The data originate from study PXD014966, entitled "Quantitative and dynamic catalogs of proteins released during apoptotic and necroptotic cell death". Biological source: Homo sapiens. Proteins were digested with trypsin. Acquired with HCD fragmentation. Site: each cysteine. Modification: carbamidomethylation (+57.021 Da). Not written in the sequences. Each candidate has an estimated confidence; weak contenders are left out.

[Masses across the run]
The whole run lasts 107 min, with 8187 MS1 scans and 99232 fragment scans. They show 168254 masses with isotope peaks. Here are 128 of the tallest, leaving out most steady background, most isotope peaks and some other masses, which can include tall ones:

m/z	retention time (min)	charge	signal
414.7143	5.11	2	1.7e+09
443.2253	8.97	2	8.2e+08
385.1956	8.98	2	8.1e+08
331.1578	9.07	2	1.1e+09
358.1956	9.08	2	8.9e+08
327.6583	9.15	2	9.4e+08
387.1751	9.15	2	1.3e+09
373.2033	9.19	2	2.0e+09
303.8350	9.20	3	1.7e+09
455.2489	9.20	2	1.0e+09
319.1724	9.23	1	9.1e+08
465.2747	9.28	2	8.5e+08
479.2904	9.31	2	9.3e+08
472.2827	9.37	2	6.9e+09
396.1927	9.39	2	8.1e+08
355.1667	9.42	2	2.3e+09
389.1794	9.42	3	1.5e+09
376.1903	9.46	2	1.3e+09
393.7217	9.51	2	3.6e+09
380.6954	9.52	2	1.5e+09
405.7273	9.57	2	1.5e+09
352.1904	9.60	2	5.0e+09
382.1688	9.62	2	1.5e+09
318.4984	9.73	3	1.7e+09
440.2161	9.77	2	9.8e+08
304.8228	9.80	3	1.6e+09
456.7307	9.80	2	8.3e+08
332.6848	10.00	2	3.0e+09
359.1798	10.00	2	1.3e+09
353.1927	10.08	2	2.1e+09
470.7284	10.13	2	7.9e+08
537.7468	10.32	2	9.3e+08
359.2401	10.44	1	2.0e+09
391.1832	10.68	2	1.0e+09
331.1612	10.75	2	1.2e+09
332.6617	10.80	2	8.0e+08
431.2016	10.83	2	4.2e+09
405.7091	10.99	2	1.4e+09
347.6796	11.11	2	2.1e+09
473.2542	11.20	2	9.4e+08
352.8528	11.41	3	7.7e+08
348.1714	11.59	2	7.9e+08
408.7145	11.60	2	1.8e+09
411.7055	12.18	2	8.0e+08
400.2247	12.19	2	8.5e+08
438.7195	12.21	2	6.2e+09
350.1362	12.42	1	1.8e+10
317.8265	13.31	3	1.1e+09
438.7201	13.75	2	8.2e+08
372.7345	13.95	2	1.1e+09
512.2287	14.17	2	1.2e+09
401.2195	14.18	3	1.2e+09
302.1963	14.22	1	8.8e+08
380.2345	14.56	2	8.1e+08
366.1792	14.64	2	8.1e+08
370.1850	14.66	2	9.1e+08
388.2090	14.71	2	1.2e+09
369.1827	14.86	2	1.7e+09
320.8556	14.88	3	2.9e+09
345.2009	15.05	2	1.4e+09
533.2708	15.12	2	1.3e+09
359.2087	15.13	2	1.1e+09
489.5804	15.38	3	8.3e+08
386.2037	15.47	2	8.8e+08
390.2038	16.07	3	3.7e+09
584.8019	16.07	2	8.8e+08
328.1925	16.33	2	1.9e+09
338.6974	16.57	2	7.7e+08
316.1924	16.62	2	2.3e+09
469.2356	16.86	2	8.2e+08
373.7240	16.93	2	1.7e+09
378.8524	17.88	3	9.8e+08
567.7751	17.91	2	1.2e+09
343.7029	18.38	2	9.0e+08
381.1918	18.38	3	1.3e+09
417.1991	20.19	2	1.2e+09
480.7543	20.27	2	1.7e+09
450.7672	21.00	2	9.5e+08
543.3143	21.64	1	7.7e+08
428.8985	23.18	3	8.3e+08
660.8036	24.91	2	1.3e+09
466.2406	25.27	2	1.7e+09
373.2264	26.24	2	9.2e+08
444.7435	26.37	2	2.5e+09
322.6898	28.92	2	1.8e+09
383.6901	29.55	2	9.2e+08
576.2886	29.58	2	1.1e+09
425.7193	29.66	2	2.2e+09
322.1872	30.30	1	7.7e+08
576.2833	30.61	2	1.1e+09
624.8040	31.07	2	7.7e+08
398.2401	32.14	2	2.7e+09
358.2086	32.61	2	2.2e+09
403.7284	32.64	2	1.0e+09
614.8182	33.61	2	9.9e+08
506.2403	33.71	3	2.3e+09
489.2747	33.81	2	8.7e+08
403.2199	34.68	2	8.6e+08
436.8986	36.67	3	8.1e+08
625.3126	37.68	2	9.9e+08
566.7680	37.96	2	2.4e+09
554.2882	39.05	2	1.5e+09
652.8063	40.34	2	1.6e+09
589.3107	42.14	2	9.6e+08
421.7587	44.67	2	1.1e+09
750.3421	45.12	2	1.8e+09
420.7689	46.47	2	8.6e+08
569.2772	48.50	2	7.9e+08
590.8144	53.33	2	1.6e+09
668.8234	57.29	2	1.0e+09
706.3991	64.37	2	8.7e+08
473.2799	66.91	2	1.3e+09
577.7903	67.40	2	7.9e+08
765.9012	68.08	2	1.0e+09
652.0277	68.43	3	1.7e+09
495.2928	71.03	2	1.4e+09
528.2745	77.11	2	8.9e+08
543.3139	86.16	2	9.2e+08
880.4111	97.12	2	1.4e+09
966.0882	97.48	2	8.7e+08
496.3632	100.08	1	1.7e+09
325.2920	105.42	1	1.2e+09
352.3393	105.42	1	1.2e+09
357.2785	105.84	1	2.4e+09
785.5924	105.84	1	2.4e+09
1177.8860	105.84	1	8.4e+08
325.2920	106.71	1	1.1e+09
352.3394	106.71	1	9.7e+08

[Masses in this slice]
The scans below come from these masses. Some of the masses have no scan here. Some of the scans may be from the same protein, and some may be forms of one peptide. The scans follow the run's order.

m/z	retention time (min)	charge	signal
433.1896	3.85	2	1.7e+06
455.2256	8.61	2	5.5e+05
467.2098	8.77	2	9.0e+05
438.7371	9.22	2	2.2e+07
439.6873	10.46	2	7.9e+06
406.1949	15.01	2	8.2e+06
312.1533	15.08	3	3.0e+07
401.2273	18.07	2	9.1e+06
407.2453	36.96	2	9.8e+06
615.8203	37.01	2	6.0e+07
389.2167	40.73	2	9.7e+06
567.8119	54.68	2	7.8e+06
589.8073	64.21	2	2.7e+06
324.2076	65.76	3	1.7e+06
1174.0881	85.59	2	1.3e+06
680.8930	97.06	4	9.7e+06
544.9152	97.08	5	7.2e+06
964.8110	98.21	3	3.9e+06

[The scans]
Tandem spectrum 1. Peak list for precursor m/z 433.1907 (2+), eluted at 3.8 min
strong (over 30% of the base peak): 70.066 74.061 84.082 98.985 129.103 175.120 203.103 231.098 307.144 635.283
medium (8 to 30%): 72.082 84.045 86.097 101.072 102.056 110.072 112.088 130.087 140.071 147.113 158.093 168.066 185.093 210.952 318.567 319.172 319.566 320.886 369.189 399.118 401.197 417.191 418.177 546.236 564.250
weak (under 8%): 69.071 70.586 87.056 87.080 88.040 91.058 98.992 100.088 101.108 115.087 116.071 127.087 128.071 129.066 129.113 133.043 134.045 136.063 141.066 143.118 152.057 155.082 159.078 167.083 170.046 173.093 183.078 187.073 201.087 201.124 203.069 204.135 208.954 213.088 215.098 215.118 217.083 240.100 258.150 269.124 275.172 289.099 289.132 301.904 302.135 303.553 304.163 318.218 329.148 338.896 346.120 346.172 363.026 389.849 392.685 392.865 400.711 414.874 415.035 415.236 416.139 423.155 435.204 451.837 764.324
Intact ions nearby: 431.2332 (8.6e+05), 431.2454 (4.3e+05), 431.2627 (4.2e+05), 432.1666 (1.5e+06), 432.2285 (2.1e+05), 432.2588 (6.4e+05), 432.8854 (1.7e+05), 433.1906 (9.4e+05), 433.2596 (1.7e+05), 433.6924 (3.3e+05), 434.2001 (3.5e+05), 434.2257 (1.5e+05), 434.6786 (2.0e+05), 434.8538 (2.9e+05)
Top hit: TEAEQCK - confident, 99%
Peak identities:
- y1, 147.113
- y2, 307.144
- y3, 435.204
- y4, 564.250
- y5, 635.283
- y6, 764.324
- b2, 231.098
- b3, 302.135
- y1-H2O, 129.103
- y1-NH3, 130.087
- y2-H2O, 289.132
- y3-H2O, 417.191
- y3-NH3, 418.177
- y4-H2O, 546.236
- b2-H2O, 213.088
- a1, 74.061
- a2, 203.103
- AEQ internal, 329.148
- E-H2O immonium, 84.045
- K-NH3 immonium, 84.082
- Q immonium, 101.072
- K immonium, 101.108
- E immonium, 102.056
- C(cam) immonium, 133.043

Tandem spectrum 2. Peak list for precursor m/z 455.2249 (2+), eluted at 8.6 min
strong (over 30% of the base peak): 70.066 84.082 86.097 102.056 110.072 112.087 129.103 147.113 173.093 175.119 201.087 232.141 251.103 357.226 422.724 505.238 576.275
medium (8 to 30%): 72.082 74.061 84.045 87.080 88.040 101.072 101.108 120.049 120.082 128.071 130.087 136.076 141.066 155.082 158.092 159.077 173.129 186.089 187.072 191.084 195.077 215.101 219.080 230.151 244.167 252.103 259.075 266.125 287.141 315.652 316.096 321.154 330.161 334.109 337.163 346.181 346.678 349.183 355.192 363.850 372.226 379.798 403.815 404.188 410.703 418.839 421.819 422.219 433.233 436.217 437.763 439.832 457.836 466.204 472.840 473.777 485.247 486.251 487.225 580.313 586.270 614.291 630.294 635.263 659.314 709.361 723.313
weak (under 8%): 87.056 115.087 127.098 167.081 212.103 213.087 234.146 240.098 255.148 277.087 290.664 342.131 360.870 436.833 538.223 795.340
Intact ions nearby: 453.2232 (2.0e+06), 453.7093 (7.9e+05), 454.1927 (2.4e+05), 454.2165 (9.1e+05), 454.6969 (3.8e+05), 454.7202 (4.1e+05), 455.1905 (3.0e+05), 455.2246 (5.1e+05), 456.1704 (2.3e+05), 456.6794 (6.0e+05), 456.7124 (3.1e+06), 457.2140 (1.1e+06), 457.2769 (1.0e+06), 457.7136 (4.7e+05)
Top hit: AEEAHQPK - confident, 99%
Peak identities:
- y1, 147.113
- y2, 244.167
- y3, 372.226
- y4++, 255.148
- y5, 580.313
- y5++, 290.664
- y6, 709.361
- b2, 201.087
- b5, 538.223
- y1-H2O, 129.103
- y1-NH3, 130.087
- y3-NH3, 355.192
- y6-H2O++, 346.181
- y6-NH3++, 346.678
- y7-H2O++, 410.703
- a2, 173.093
- AHQ internal, 337.163
- EAHQ internal, 466.204
- P immonium, 70.066
- E-H2O immonium, 84.045
- K-NH3 immonium, 84.082
- Q immonium, 101.072
- K immonium, 101.108
- E immonium, 102.056
- H immonium, 110.072

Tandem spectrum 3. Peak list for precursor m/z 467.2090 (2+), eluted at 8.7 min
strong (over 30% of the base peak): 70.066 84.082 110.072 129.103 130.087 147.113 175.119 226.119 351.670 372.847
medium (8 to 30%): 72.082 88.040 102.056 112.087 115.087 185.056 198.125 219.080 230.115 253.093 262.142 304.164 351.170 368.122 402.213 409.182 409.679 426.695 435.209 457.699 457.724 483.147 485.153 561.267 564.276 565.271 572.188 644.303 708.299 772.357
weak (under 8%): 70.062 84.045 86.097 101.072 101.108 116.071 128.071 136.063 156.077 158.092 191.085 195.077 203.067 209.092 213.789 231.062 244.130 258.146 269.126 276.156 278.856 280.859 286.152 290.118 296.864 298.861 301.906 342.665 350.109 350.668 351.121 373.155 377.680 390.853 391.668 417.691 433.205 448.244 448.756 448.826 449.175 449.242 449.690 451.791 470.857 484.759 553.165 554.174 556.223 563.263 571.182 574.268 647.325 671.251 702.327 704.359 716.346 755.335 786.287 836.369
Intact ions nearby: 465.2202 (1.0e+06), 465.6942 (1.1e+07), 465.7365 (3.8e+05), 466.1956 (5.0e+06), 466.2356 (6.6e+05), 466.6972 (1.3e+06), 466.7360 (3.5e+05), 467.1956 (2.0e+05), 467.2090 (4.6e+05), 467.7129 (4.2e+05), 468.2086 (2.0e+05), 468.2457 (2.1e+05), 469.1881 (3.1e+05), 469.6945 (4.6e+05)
Top hit: PQM[Oxidation]QEER - fairly confident, 90%
Peak identities:
- y1, 175.119
- y2, 304.164
- y3, 433.205
- y4, 561.267
- y5, 708.299
- b2, 226.119
- b3, 373.155
- y1-NH3, 158.092
- y2-H2O, 286.152
- y5-CH4SO, 644.303
- y6-CH4SO, 772.357
- y6-H2O++, 409.679
- b2-NH3, 209.092
- a2, 198.125
- precursor-CH4SO++, 435.209
- P immonium, 70.066
- E-H2O immonium, 84.045
- Q immonium, 101.072
- E immonium, 102.056
- R-NH3 immonium, 112.087

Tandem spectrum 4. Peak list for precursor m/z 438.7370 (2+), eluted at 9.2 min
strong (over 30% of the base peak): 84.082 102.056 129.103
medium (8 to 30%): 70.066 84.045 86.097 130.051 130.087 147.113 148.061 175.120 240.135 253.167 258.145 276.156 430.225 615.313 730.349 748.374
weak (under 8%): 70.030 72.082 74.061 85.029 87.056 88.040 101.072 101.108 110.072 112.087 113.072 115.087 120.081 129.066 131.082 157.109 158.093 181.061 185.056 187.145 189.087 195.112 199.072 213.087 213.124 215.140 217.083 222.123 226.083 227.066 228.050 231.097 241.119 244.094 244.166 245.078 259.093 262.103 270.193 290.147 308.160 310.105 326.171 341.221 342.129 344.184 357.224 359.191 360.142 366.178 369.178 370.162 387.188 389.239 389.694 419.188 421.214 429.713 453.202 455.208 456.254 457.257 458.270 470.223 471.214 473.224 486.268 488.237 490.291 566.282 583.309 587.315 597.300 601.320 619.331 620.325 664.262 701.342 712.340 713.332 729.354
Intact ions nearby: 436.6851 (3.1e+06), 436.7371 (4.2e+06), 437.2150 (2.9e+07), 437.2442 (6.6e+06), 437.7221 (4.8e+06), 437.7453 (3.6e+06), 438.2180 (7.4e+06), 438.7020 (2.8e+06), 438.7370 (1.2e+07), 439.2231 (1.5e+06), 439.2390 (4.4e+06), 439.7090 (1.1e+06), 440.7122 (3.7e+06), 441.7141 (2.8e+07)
Top hit: EKETLEK - confident, 98%
Peak identities:
- y1, 147.113
- y2, 276.156
- y3, 389.239
- y4, 490.291
- y5, 619.331
- b2, 258.145
- b3, 387.188
- b4, 488.237
- b5, 601.320
- y1-H2O, 129.103
- y1-NH3, 130.087
- b2-H2O, 240.135
- b2-NH3, 241.119
- b3-H2O, 369.178
- b3-NH3, 370.162
- b4-H2O, 470.223
- b4-NH3, 471.214
- b5-H2O, 583.309
- b6-NH3, 713.332
- a1, 102.056
- a3, 359.191
- precursor-NH3++, 430.225
- ETL-H2O internal, 326.171
- ETL internal, 344.184
- ETLE internal, 473.224
- T immonium, 74.061
- E-H2O immonium, 84.045
- K-NH3 immonium, 84.082
- L/I immonium, 86.097
- K immonium, 101.108

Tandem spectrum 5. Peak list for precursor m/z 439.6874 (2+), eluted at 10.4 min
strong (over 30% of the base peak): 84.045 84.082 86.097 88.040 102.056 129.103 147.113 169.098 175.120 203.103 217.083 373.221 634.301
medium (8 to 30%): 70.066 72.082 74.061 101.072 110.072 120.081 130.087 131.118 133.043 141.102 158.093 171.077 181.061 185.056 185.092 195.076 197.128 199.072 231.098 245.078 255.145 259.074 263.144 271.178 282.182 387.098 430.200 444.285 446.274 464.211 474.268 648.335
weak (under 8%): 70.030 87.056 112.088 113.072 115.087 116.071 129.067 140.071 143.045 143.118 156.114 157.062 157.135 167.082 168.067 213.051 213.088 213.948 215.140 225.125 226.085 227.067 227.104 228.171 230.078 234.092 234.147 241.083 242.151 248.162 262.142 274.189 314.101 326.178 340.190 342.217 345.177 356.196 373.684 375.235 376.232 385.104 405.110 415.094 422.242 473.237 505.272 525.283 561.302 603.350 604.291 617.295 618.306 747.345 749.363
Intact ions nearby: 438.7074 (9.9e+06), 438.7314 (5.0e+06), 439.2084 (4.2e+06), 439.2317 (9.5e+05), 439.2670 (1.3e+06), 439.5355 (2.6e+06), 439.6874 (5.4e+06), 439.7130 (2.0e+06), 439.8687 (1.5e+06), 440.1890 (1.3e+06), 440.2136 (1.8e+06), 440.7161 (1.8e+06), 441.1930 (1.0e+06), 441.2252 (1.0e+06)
Top hit: DECTPTR - fairly confident, 85%
Peak identities:
- y1, 175.120
- y3, 373.221
- y4, 474.268
- y5, 634.301
- b2, 245.078
- b3, 405.110
- y1-NH3, 158.093
- y3-NH3, 356.196
- b2-H2O, 227.067
- b3-H2O, 387.098
- a1, 88.040
- a2, 217.083
- P immonium, 70.066
- T immonium, 74.061
- E-H2O immonium, 84.045
- E immonium, 102.056
- R-NH3 immonium, 112.088
- C(cam) immonium, 133.043

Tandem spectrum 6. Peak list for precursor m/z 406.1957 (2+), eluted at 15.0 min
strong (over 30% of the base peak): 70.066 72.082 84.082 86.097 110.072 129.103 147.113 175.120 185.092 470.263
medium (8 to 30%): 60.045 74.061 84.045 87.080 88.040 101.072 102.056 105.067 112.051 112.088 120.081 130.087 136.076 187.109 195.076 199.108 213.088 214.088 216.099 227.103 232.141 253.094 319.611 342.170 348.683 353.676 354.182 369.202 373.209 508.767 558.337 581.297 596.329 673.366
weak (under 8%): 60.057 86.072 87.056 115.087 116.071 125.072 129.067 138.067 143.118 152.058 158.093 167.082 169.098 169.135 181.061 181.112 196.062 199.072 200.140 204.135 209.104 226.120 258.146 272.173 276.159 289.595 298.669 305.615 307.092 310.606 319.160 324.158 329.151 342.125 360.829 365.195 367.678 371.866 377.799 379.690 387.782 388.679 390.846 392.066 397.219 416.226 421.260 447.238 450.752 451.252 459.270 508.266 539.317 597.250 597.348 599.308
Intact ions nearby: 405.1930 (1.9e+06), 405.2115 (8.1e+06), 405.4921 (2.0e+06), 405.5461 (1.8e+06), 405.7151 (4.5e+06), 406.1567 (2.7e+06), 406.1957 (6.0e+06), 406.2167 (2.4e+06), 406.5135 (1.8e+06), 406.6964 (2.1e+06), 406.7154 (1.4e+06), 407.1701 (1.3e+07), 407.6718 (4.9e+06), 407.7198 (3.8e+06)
Top hit: DPEPPEK - confident, 99%
Peak identities:
- y1, 147.113
- y2, 276.159
- y3, 373.209
- y4, 470.263
- y5, 599.308
- y6++, 348.683
- b2, 213.088
- y1-H2O, 129.103
- y1-NH3, 130.087
- y2-H2O, 258.146
- y5-H2O, 581.297
- b2-H2O, 195.076
- a1, 88.040
- a2, 185.092
- PEP internal, 324.158
- P immonium, 70.066
- E-H2O immonium, 84.045
- K-NH3 immonium, 84.082
- E immonium, 102.056

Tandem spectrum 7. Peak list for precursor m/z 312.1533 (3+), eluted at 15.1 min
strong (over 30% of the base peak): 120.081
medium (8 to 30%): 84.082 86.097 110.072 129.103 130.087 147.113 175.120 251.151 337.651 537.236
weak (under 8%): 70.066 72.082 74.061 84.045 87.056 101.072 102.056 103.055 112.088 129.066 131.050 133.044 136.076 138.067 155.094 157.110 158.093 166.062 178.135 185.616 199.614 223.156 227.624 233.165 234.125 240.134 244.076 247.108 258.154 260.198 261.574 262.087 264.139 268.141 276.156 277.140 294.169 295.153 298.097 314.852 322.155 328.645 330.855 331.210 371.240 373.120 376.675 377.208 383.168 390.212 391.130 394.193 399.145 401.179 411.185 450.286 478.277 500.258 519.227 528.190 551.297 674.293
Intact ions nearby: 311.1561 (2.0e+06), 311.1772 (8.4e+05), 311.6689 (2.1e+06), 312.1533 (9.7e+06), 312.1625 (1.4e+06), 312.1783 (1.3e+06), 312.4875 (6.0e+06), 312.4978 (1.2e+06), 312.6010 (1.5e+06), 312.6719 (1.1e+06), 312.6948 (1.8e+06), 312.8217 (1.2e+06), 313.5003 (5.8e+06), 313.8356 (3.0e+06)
Top hit: FLHCTEK - confident, 99%
Peak identities:
- y1, 147.113
- y1++, 74.061
- y2, 276.156
- y3, 377.208
- y4, 537.236
- y5, 674.293
- y5++, 337.651
- y6++, 394.193
- b3++, 199.614
- y1-H2O, 129.103
- y1-NH3, 130.087
- y4-H2O, 519.227
- y5-H2O++, 328.645
- a2, 233.165
- LH-CO internal, 223.156
- CT-H2O internal, 244.076
- LH internal, 251.151
- CT internal, 262.087
- HC internal, 298.097
- CTE-H2O internal, 373.120
- CTE internal, 391.130
- HCT internal, 399.145
- LHC internal, 411.185
- HCTE internal, 528.190
- E-H2O immonium, 84.045
- K-NH3 immonium, 84.082
- L/I immonium, 86.097
- E immonium, 102.056
- H immonium, 110.072
- F immonium, 120.081
- C(cam) immonium, 133.044

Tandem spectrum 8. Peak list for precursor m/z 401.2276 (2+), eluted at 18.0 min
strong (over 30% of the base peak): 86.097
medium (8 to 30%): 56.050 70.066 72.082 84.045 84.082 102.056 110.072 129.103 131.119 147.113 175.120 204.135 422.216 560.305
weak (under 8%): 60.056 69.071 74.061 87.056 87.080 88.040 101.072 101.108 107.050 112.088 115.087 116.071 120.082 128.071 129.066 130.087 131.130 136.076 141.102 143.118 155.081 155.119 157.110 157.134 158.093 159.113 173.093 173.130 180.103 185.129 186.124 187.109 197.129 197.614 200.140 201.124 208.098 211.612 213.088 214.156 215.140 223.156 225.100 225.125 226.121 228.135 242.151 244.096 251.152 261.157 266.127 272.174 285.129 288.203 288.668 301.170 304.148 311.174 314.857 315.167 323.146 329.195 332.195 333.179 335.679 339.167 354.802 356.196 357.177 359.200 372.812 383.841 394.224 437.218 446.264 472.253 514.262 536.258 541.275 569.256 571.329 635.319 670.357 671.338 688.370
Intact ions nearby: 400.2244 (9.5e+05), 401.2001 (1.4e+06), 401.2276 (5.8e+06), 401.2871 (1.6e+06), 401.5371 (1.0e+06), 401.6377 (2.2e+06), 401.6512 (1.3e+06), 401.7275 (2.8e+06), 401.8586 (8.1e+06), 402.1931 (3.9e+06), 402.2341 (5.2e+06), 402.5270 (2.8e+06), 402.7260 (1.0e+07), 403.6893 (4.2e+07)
Top hit: LQNLEGK - confident, 99%
Peak identities:
- y1, 147.113
- y2, 204.135
- y3, 333.179
- y4, 446.264
- y5, 560.305
- y6, 688.370
- b2, 242.151
- b3, 356.196
- y1-H2O, 129.103
- y1-NH3, 130.087
- y2-H2O, 186.124
- y2-NH3, 187.109
- y3-H2O, 315.167
- y6-H2O, 670.357
- y6-NH3, 671.338
- y6-H2O++, 335.679
- b2-NH3, 225.125
- b3-NH3, 339.167
- a2, 214.156
- NLE internal, 357.177
- E-H2O immonium, 84.045
- K-NH3 immonium, 84.082
- L/I immonium, 86.097
- N immonium, 87.056
- Q immonium, 101.072
- K immonium, 101.108
- E immonium, 102.056

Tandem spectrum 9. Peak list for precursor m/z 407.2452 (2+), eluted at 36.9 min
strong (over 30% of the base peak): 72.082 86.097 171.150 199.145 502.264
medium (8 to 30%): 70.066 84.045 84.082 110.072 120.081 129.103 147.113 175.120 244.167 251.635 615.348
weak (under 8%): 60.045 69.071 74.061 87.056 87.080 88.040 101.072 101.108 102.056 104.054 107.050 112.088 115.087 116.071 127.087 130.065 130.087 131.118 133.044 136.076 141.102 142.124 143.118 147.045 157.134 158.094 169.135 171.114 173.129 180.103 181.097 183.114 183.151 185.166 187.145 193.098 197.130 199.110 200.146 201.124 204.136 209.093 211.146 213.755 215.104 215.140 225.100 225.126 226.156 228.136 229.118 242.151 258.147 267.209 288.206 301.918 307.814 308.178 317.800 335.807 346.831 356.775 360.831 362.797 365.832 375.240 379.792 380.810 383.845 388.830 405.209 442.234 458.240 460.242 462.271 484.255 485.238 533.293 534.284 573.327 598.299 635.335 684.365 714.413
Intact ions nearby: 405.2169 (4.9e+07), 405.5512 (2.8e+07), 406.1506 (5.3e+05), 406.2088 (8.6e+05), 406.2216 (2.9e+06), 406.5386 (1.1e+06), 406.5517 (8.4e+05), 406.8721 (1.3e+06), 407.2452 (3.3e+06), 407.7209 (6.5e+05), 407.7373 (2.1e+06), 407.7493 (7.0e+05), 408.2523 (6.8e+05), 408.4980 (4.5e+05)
Top hit: VVIPTER - fairly confident, 95%
Peak identities:
- y1, 175.120
- y3, 405.209
- y4, 502.264
- y4++, 251.635
- y5, 615.348
- y5++, 308.178
- y6, 714.413
- b2, 199.145
- y1-NH3, 158.094
- y4-H2O, 484.255
- y4-NH3, 485.238
- a2, 171.150
- PT-CO internal, 171.114
- PT-H2O internal, 181.097
- IP-CO internal, 183.151
- PT internal, 199.110
- IP internal, 211.146
- P immonium, 70.066
- V immonium, 72.082
- T immonium, 74.061
- E-H2O immonium, 84.045
- L/I immonium, 86.097
- E immonium, 102.056
- R-NH3 immonium, 112.088

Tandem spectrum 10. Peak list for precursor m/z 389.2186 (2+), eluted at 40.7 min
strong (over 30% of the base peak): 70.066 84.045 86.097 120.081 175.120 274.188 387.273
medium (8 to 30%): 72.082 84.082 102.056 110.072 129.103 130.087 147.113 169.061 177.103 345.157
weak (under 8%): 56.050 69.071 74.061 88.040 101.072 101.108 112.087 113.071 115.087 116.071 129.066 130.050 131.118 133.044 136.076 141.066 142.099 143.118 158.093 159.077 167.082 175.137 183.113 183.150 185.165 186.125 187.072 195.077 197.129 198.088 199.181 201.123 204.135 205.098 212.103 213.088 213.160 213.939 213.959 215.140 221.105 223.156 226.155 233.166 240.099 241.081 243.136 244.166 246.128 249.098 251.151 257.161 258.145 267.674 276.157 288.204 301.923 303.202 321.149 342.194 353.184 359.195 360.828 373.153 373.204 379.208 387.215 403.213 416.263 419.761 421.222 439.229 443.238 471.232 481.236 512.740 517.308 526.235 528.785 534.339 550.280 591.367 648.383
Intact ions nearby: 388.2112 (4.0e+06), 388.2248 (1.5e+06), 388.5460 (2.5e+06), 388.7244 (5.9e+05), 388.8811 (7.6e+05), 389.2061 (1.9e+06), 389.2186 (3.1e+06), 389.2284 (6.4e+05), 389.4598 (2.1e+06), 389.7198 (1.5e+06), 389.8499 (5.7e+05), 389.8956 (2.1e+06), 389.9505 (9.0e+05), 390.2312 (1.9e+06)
Top hit: EGGFIVR - fairly confident, 90%
Peak identities:
- y1, 175.120
- y2, 274.188
- y3, 387.273
- y4, 534.339
- y4++, 267.674
- y5, 591.367
- y6, 648.383
- b2, 187.072
- y1-NH3, 158.093
- y2-NH3, 257.161
- b2-H2O, 169.061
- b4-H2O, 373.153
- a1, 102.056
- a2, 159.077
- GF-CO internal, 177.103
- IV-CO internal, 185.165
- GF internal, 205.098
- IV internal, 213.160
- V immonium, 72.082
- E-H2O immonium, 84.045
- L/I immonium, 86.097
- R-NH3 immonium, 112.087
- F immonium, 120.081

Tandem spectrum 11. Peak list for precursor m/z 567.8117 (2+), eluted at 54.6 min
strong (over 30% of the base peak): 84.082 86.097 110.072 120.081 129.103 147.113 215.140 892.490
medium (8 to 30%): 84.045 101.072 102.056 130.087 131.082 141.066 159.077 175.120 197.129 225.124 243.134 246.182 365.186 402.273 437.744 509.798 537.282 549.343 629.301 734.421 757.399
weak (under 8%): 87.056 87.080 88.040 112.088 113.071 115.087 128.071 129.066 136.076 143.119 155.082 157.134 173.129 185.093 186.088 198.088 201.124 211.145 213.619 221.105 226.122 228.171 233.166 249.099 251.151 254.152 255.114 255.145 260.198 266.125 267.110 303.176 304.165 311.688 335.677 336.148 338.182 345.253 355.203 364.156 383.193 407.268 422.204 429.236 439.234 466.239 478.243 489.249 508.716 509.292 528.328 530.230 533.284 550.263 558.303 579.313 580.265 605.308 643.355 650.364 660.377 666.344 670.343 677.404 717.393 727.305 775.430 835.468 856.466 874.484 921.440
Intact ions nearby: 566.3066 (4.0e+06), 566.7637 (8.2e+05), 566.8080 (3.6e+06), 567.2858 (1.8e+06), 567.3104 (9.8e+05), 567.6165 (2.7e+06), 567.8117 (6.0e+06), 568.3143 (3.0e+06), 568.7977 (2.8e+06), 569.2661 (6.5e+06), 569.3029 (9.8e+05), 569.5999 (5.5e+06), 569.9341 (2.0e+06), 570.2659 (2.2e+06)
Top hit: ELGTGQFGVVK - confident, 99%
Peak identities:
- y1, 147.113
- y2, 246.182
- y3, 345.253
- y4, 402.273
- y5, 549.343
- y6, 677.404
- y7, 734.421
- y8, 835.468
- y9, 892.490
- b2, 243.134
- y1-H2O, 129.103
- y1-NH3, 130.087
- y2-H2O, 228.171
- y6-NH3, 660.377
- y7-NH3, 717.393
- y9-H2O, 874.484
- y9-H2O++, 437.744
- b2-H2O, 225.124
- b4-H2O, 383.193
- a1, 102.056
- a2, 215.140
- GT-CO internal, 131.082
- GT-H2O internal, 141.066
- GT internal, 159.077
- GQ internal, 186.088
- FGV internal, 304.165
- E-H2O immonium, 84.045
- K-NH3 immonium, 84.082
- L/I immonium, 86.097
- Q immonium, 101.072
- F immonium, 120.081

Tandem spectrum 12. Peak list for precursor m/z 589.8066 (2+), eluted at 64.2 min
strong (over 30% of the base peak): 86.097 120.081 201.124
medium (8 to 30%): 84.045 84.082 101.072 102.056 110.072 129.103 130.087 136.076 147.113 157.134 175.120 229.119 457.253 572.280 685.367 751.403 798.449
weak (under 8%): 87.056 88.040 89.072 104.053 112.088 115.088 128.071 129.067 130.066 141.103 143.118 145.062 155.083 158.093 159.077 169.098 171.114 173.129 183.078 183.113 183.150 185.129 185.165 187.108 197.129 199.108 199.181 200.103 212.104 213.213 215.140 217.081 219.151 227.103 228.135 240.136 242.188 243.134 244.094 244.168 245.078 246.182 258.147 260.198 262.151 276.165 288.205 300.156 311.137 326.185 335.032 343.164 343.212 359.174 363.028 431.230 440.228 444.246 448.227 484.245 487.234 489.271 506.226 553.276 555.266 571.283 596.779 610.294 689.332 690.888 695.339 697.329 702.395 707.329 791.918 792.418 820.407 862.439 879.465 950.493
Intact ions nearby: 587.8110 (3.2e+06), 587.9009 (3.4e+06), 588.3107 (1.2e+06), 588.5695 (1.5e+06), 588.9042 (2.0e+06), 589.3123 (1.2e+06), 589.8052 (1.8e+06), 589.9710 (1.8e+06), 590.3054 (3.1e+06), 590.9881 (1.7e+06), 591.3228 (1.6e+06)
Top hit: DLAQYVNEVK - confident, 99%
Peak identities:
- y1, 147.113
- y2, 246.182
- y4, 489.271
- y6, 751.403
- y7, 879.465
- y7++, 440.228
- y8, 950.493
- b2, 229.119
- b3, 300.156
- y1-H2O, 129.103
- y1-NH3, 130.087
- y7-NH3, 862.439
- y7-H2O++, 431.230
- a1, 88.040
- a2, 201.124
- VNE internal, 343.164
- YVNE internal, 506.226
- E-H2O immonium, 84.045
- K-NH3 immonium, 84.082
- L/I immonium, 86.097
- N immonium, 87.056
- Q immonium, 101.072
- E immonium, 102.056
- Y immonium, 136.076

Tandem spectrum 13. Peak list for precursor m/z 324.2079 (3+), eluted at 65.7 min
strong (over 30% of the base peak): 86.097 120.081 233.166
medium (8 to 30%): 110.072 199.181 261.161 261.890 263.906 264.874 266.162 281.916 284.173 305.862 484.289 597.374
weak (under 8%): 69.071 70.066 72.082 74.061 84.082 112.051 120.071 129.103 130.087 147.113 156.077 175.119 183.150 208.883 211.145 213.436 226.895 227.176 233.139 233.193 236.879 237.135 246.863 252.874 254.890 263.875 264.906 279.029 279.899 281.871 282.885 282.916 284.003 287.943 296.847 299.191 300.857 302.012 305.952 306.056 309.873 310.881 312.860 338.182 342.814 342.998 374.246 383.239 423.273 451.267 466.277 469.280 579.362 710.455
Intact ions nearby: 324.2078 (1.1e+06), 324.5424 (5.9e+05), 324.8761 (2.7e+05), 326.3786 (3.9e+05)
Top hit: LFLLTVHK - confident, 99%
Peak identities:
- y1, 147.113
- y1++, 74.061
- y2, 284.173
- y3, 383.239
- y4, 484.289
- y5, 597.374
- y5++, 299.191
- y6, 710.455
- b2, 261.161
- b3, 374.246
- y1-H2O, 129.103
- y1-NH3, 130.087
- y2-H2O, 266.162
- y4-H2O, 466.277
- y5-H2O, 579.362
- a2, 233.166
- LL-CO internal, 199.181
- LL internal, 227.176
- VH internal, 237.135
- TVH internal, 338.182
- LTVH internal, 451.267
- V immonium, 72.082
- K-NH3 immonium, 84.082
- L/I immonium, 86.097
- H immonium, 110.072
- F immonium, 120.081

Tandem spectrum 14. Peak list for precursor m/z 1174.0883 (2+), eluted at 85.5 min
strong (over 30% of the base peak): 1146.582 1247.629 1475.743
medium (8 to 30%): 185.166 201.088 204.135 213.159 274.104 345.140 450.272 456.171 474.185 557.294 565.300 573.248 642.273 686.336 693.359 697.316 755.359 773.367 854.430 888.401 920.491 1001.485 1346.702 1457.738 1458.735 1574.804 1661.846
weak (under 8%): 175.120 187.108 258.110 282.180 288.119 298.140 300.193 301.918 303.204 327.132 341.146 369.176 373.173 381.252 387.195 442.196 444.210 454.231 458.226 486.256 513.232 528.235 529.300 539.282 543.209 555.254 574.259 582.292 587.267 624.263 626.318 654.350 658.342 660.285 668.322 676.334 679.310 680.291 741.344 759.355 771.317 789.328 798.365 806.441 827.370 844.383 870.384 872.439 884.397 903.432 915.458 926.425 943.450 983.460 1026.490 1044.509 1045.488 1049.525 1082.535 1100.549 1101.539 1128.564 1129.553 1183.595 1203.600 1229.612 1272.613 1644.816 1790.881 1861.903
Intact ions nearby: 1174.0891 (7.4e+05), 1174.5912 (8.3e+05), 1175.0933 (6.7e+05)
Top hit: not identified

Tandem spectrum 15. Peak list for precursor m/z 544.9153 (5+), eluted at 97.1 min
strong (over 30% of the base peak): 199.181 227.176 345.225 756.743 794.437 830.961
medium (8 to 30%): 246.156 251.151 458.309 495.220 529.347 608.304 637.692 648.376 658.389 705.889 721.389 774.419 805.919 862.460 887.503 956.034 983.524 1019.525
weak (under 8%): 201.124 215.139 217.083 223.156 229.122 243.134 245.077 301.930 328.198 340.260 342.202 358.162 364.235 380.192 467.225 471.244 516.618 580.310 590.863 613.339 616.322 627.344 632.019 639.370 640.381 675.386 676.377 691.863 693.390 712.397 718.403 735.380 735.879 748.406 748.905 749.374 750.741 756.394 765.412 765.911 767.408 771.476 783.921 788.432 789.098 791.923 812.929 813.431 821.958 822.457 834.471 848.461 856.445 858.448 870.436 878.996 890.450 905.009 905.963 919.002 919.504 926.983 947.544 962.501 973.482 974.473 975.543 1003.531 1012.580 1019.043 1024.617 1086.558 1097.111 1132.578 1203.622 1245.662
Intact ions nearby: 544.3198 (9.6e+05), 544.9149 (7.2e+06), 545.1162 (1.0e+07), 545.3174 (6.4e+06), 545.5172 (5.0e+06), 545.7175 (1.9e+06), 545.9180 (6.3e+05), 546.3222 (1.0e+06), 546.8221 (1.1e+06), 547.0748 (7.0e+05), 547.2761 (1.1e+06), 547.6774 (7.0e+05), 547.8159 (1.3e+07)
Top hit: LIILDEIHLLHDDRGPVLEALVAR - confident, 99%
Peak identities:
- y2, 246.156
- y3, 345.225
- y4, 458.309
- y5, 529.347
- y6, 658.389
- y7, 771.476
- y10, 1024.617
- y11++, 590.863
- y12++, 648.376
- y13++, 705.889
- y14++, 774.419
- y14+++, 516.618
- y15++, 830.961
- y16++, 887.503
- y17++, 956.034
- y17+++, 637.692
- y18++, 1012.580
- y18+++, 675.386
- y19+++, 718.403
- y20+++, 756.743
- y21+++, 794.437
- b2, 227.176
- b3, 340.260
- b17++, 975.543
- y3-NH3, 328.198
- y6-H2O, 640.381
- y12-H2O++, 639.370
- y14-H2O++, 765.412
- y14-NH3++, 765.911
- y15-H2O++, 821.958
- y16-NH3++, 878.996
- a2, 199.181
- EI-CO internal, 215.139
- DE-CO internal, 217.083
- IH-CO internal, 223.156
- EI internal, 243.134
- DE internal, 245.077
- IH internal, 251.151
- ILD internal, 342.202
- LDE internal, 358.162
- IHL internal, 364.235
- EIH internal, 380.192
- ILDE internal, 471.244
- DEIH internal, 495.220
- y15-H2O++ isotope, 822.457

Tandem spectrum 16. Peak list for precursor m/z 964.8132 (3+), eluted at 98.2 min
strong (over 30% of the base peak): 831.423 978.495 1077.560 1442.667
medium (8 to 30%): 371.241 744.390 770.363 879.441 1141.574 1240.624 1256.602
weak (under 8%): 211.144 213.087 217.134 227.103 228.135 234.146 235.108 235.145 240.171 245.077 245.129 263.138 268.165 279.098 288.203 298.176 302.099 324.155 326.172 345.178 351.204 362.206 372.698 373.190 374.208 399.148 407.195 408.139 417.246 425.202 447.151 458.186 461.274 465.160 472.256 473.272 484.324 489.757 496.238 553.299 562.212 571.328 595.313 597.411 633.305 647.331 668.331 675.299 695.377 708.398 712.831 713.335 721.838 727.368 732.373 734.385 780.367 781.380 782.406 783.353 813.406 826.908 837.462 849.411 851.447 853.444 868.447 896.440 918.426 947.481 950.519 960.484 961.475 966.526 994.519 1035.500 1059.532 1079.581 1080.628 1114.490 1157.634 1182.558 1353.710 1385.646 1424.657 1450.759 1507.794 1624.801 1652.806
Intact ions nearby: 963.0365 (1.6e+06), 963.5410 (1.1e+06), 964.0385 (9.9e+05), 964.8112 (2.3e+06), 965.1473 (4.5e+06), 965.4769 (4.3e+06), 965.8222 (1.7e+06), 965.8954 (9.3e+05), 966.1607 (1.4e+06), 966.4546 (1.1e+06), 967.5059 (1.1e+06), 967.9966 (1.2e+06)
Top hit: FPYPFQVVYDEGPLYVFSPTEELR - confident, 98%
Peak identities:
- y2, 288.203
- y3, 417.246
- y5, 647.331
- y6, 744.390
- y6++, 372.698
- y7, 831.423
- y9, 1077.560
- y10, 1240.624
- y11, 1353.710
- y12, 1450.759
- y13, 1507.794
- b2, 245.129
- b6, 780.367
- b7, 879.441
- b9, 1141.574
- b10, 1256.602
- b11, 1385.646
- b12, 1442.667
- b14, 1652.806
- y6-NH3, 727.368
- y7-H2O, 813.406
- b8-NH3, 961.475
- b12-H2O, 1424.657
- a2, 217.134
- a7, 851.447
- a14, 1624.801
- PL internal, 211.144
- QV internal, 228.135
- FS internal, 235.108
- VY-CO internal, 235.145
- DE internal, 245.077
- VY internal, 263.138
- GPL internal, 268.165
- YD internal, 279.098
- DEG internal, 302.099
- VVY internal, 362.206
- PFQ internal, 373.190
- PLY internal, 374.208
- YDE internal, 408.139
- YDEG internal, 465.160
- PFQV internal, 472.256
- PFQVV internal, 571.328
- PYPFQ internal, 633.305
- PYPFQV internal, 732.373
- PFQVVY internal, 734.385

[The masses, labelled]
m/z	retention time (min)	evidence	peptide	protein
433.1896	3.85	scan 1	TEAEQCK	SNRNP200
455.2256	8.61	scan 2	AEEAHQPK	VAV3
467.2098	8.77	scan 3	PQM[Oxidation]QEER	SNRNP200
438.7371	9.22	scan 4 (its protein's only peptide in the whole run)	EKETLEK	CCDC186 (rests on one peptide)
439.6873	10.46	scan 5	DECTPTR	U2SURP
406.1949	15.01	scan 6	DPEPPEK	EXOSC10
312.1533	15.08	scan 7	FLHCTEK	SNRNP200
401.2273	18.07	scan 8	LQNLEGK	ARFGAP2
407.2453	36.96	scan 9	VVIPTER	U2SURP
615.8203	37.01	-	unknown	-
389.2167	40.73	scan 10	EGGFIVR	BTK
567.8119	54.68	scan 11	ELGTGQFGVVK	BTK
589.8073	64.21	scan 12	DLAQYVNEVK	VAV3
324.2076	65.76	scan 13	LFLLTVHK	BTK
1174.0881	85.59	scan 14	unknown	-
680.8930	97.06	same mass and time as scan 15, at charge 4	LIILDEIHLLHDDRGPVLEALVAR	SNRNP200
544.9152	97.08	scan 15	LIILDEIHLLHDDRGPVLEALVAR	SNRNP200
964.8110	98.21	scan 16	FPYPFQVVYDEGPLYVFSPTEELR	BTK

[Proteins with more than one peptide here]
- Scans 1, 3, 7 and 15: 4 peptides of U5 small nuclear ribonucleoprotein 200 kDa helicase (SNRNP200, O75643). These scans cover residues 61-67, 611-634, 764-770 and 1589-1595 of its 2136 residues.
- Scans 2 and 12: 2 peptides of Guanine nucleotide exchange factor VAV3 (VAV3, Q9UKW4). These scans cover residues 179-186 and 363-372 of its 847 residues.
- Scans 5 and 9: 2 peptides of U2 snRNP-associated SURP motif-containing protein (U2SURP, O15042). These scans cover residues 419-425 and 916-922 of its 1029 residues.
- Scans 10, 11, 13 and 16: 4 peptides of Tyrosine-protein kinase BTK (BTK, Q06187). These scans cover residues 29-36, 98-121, 301-307 and 407-417 of its 659 residues.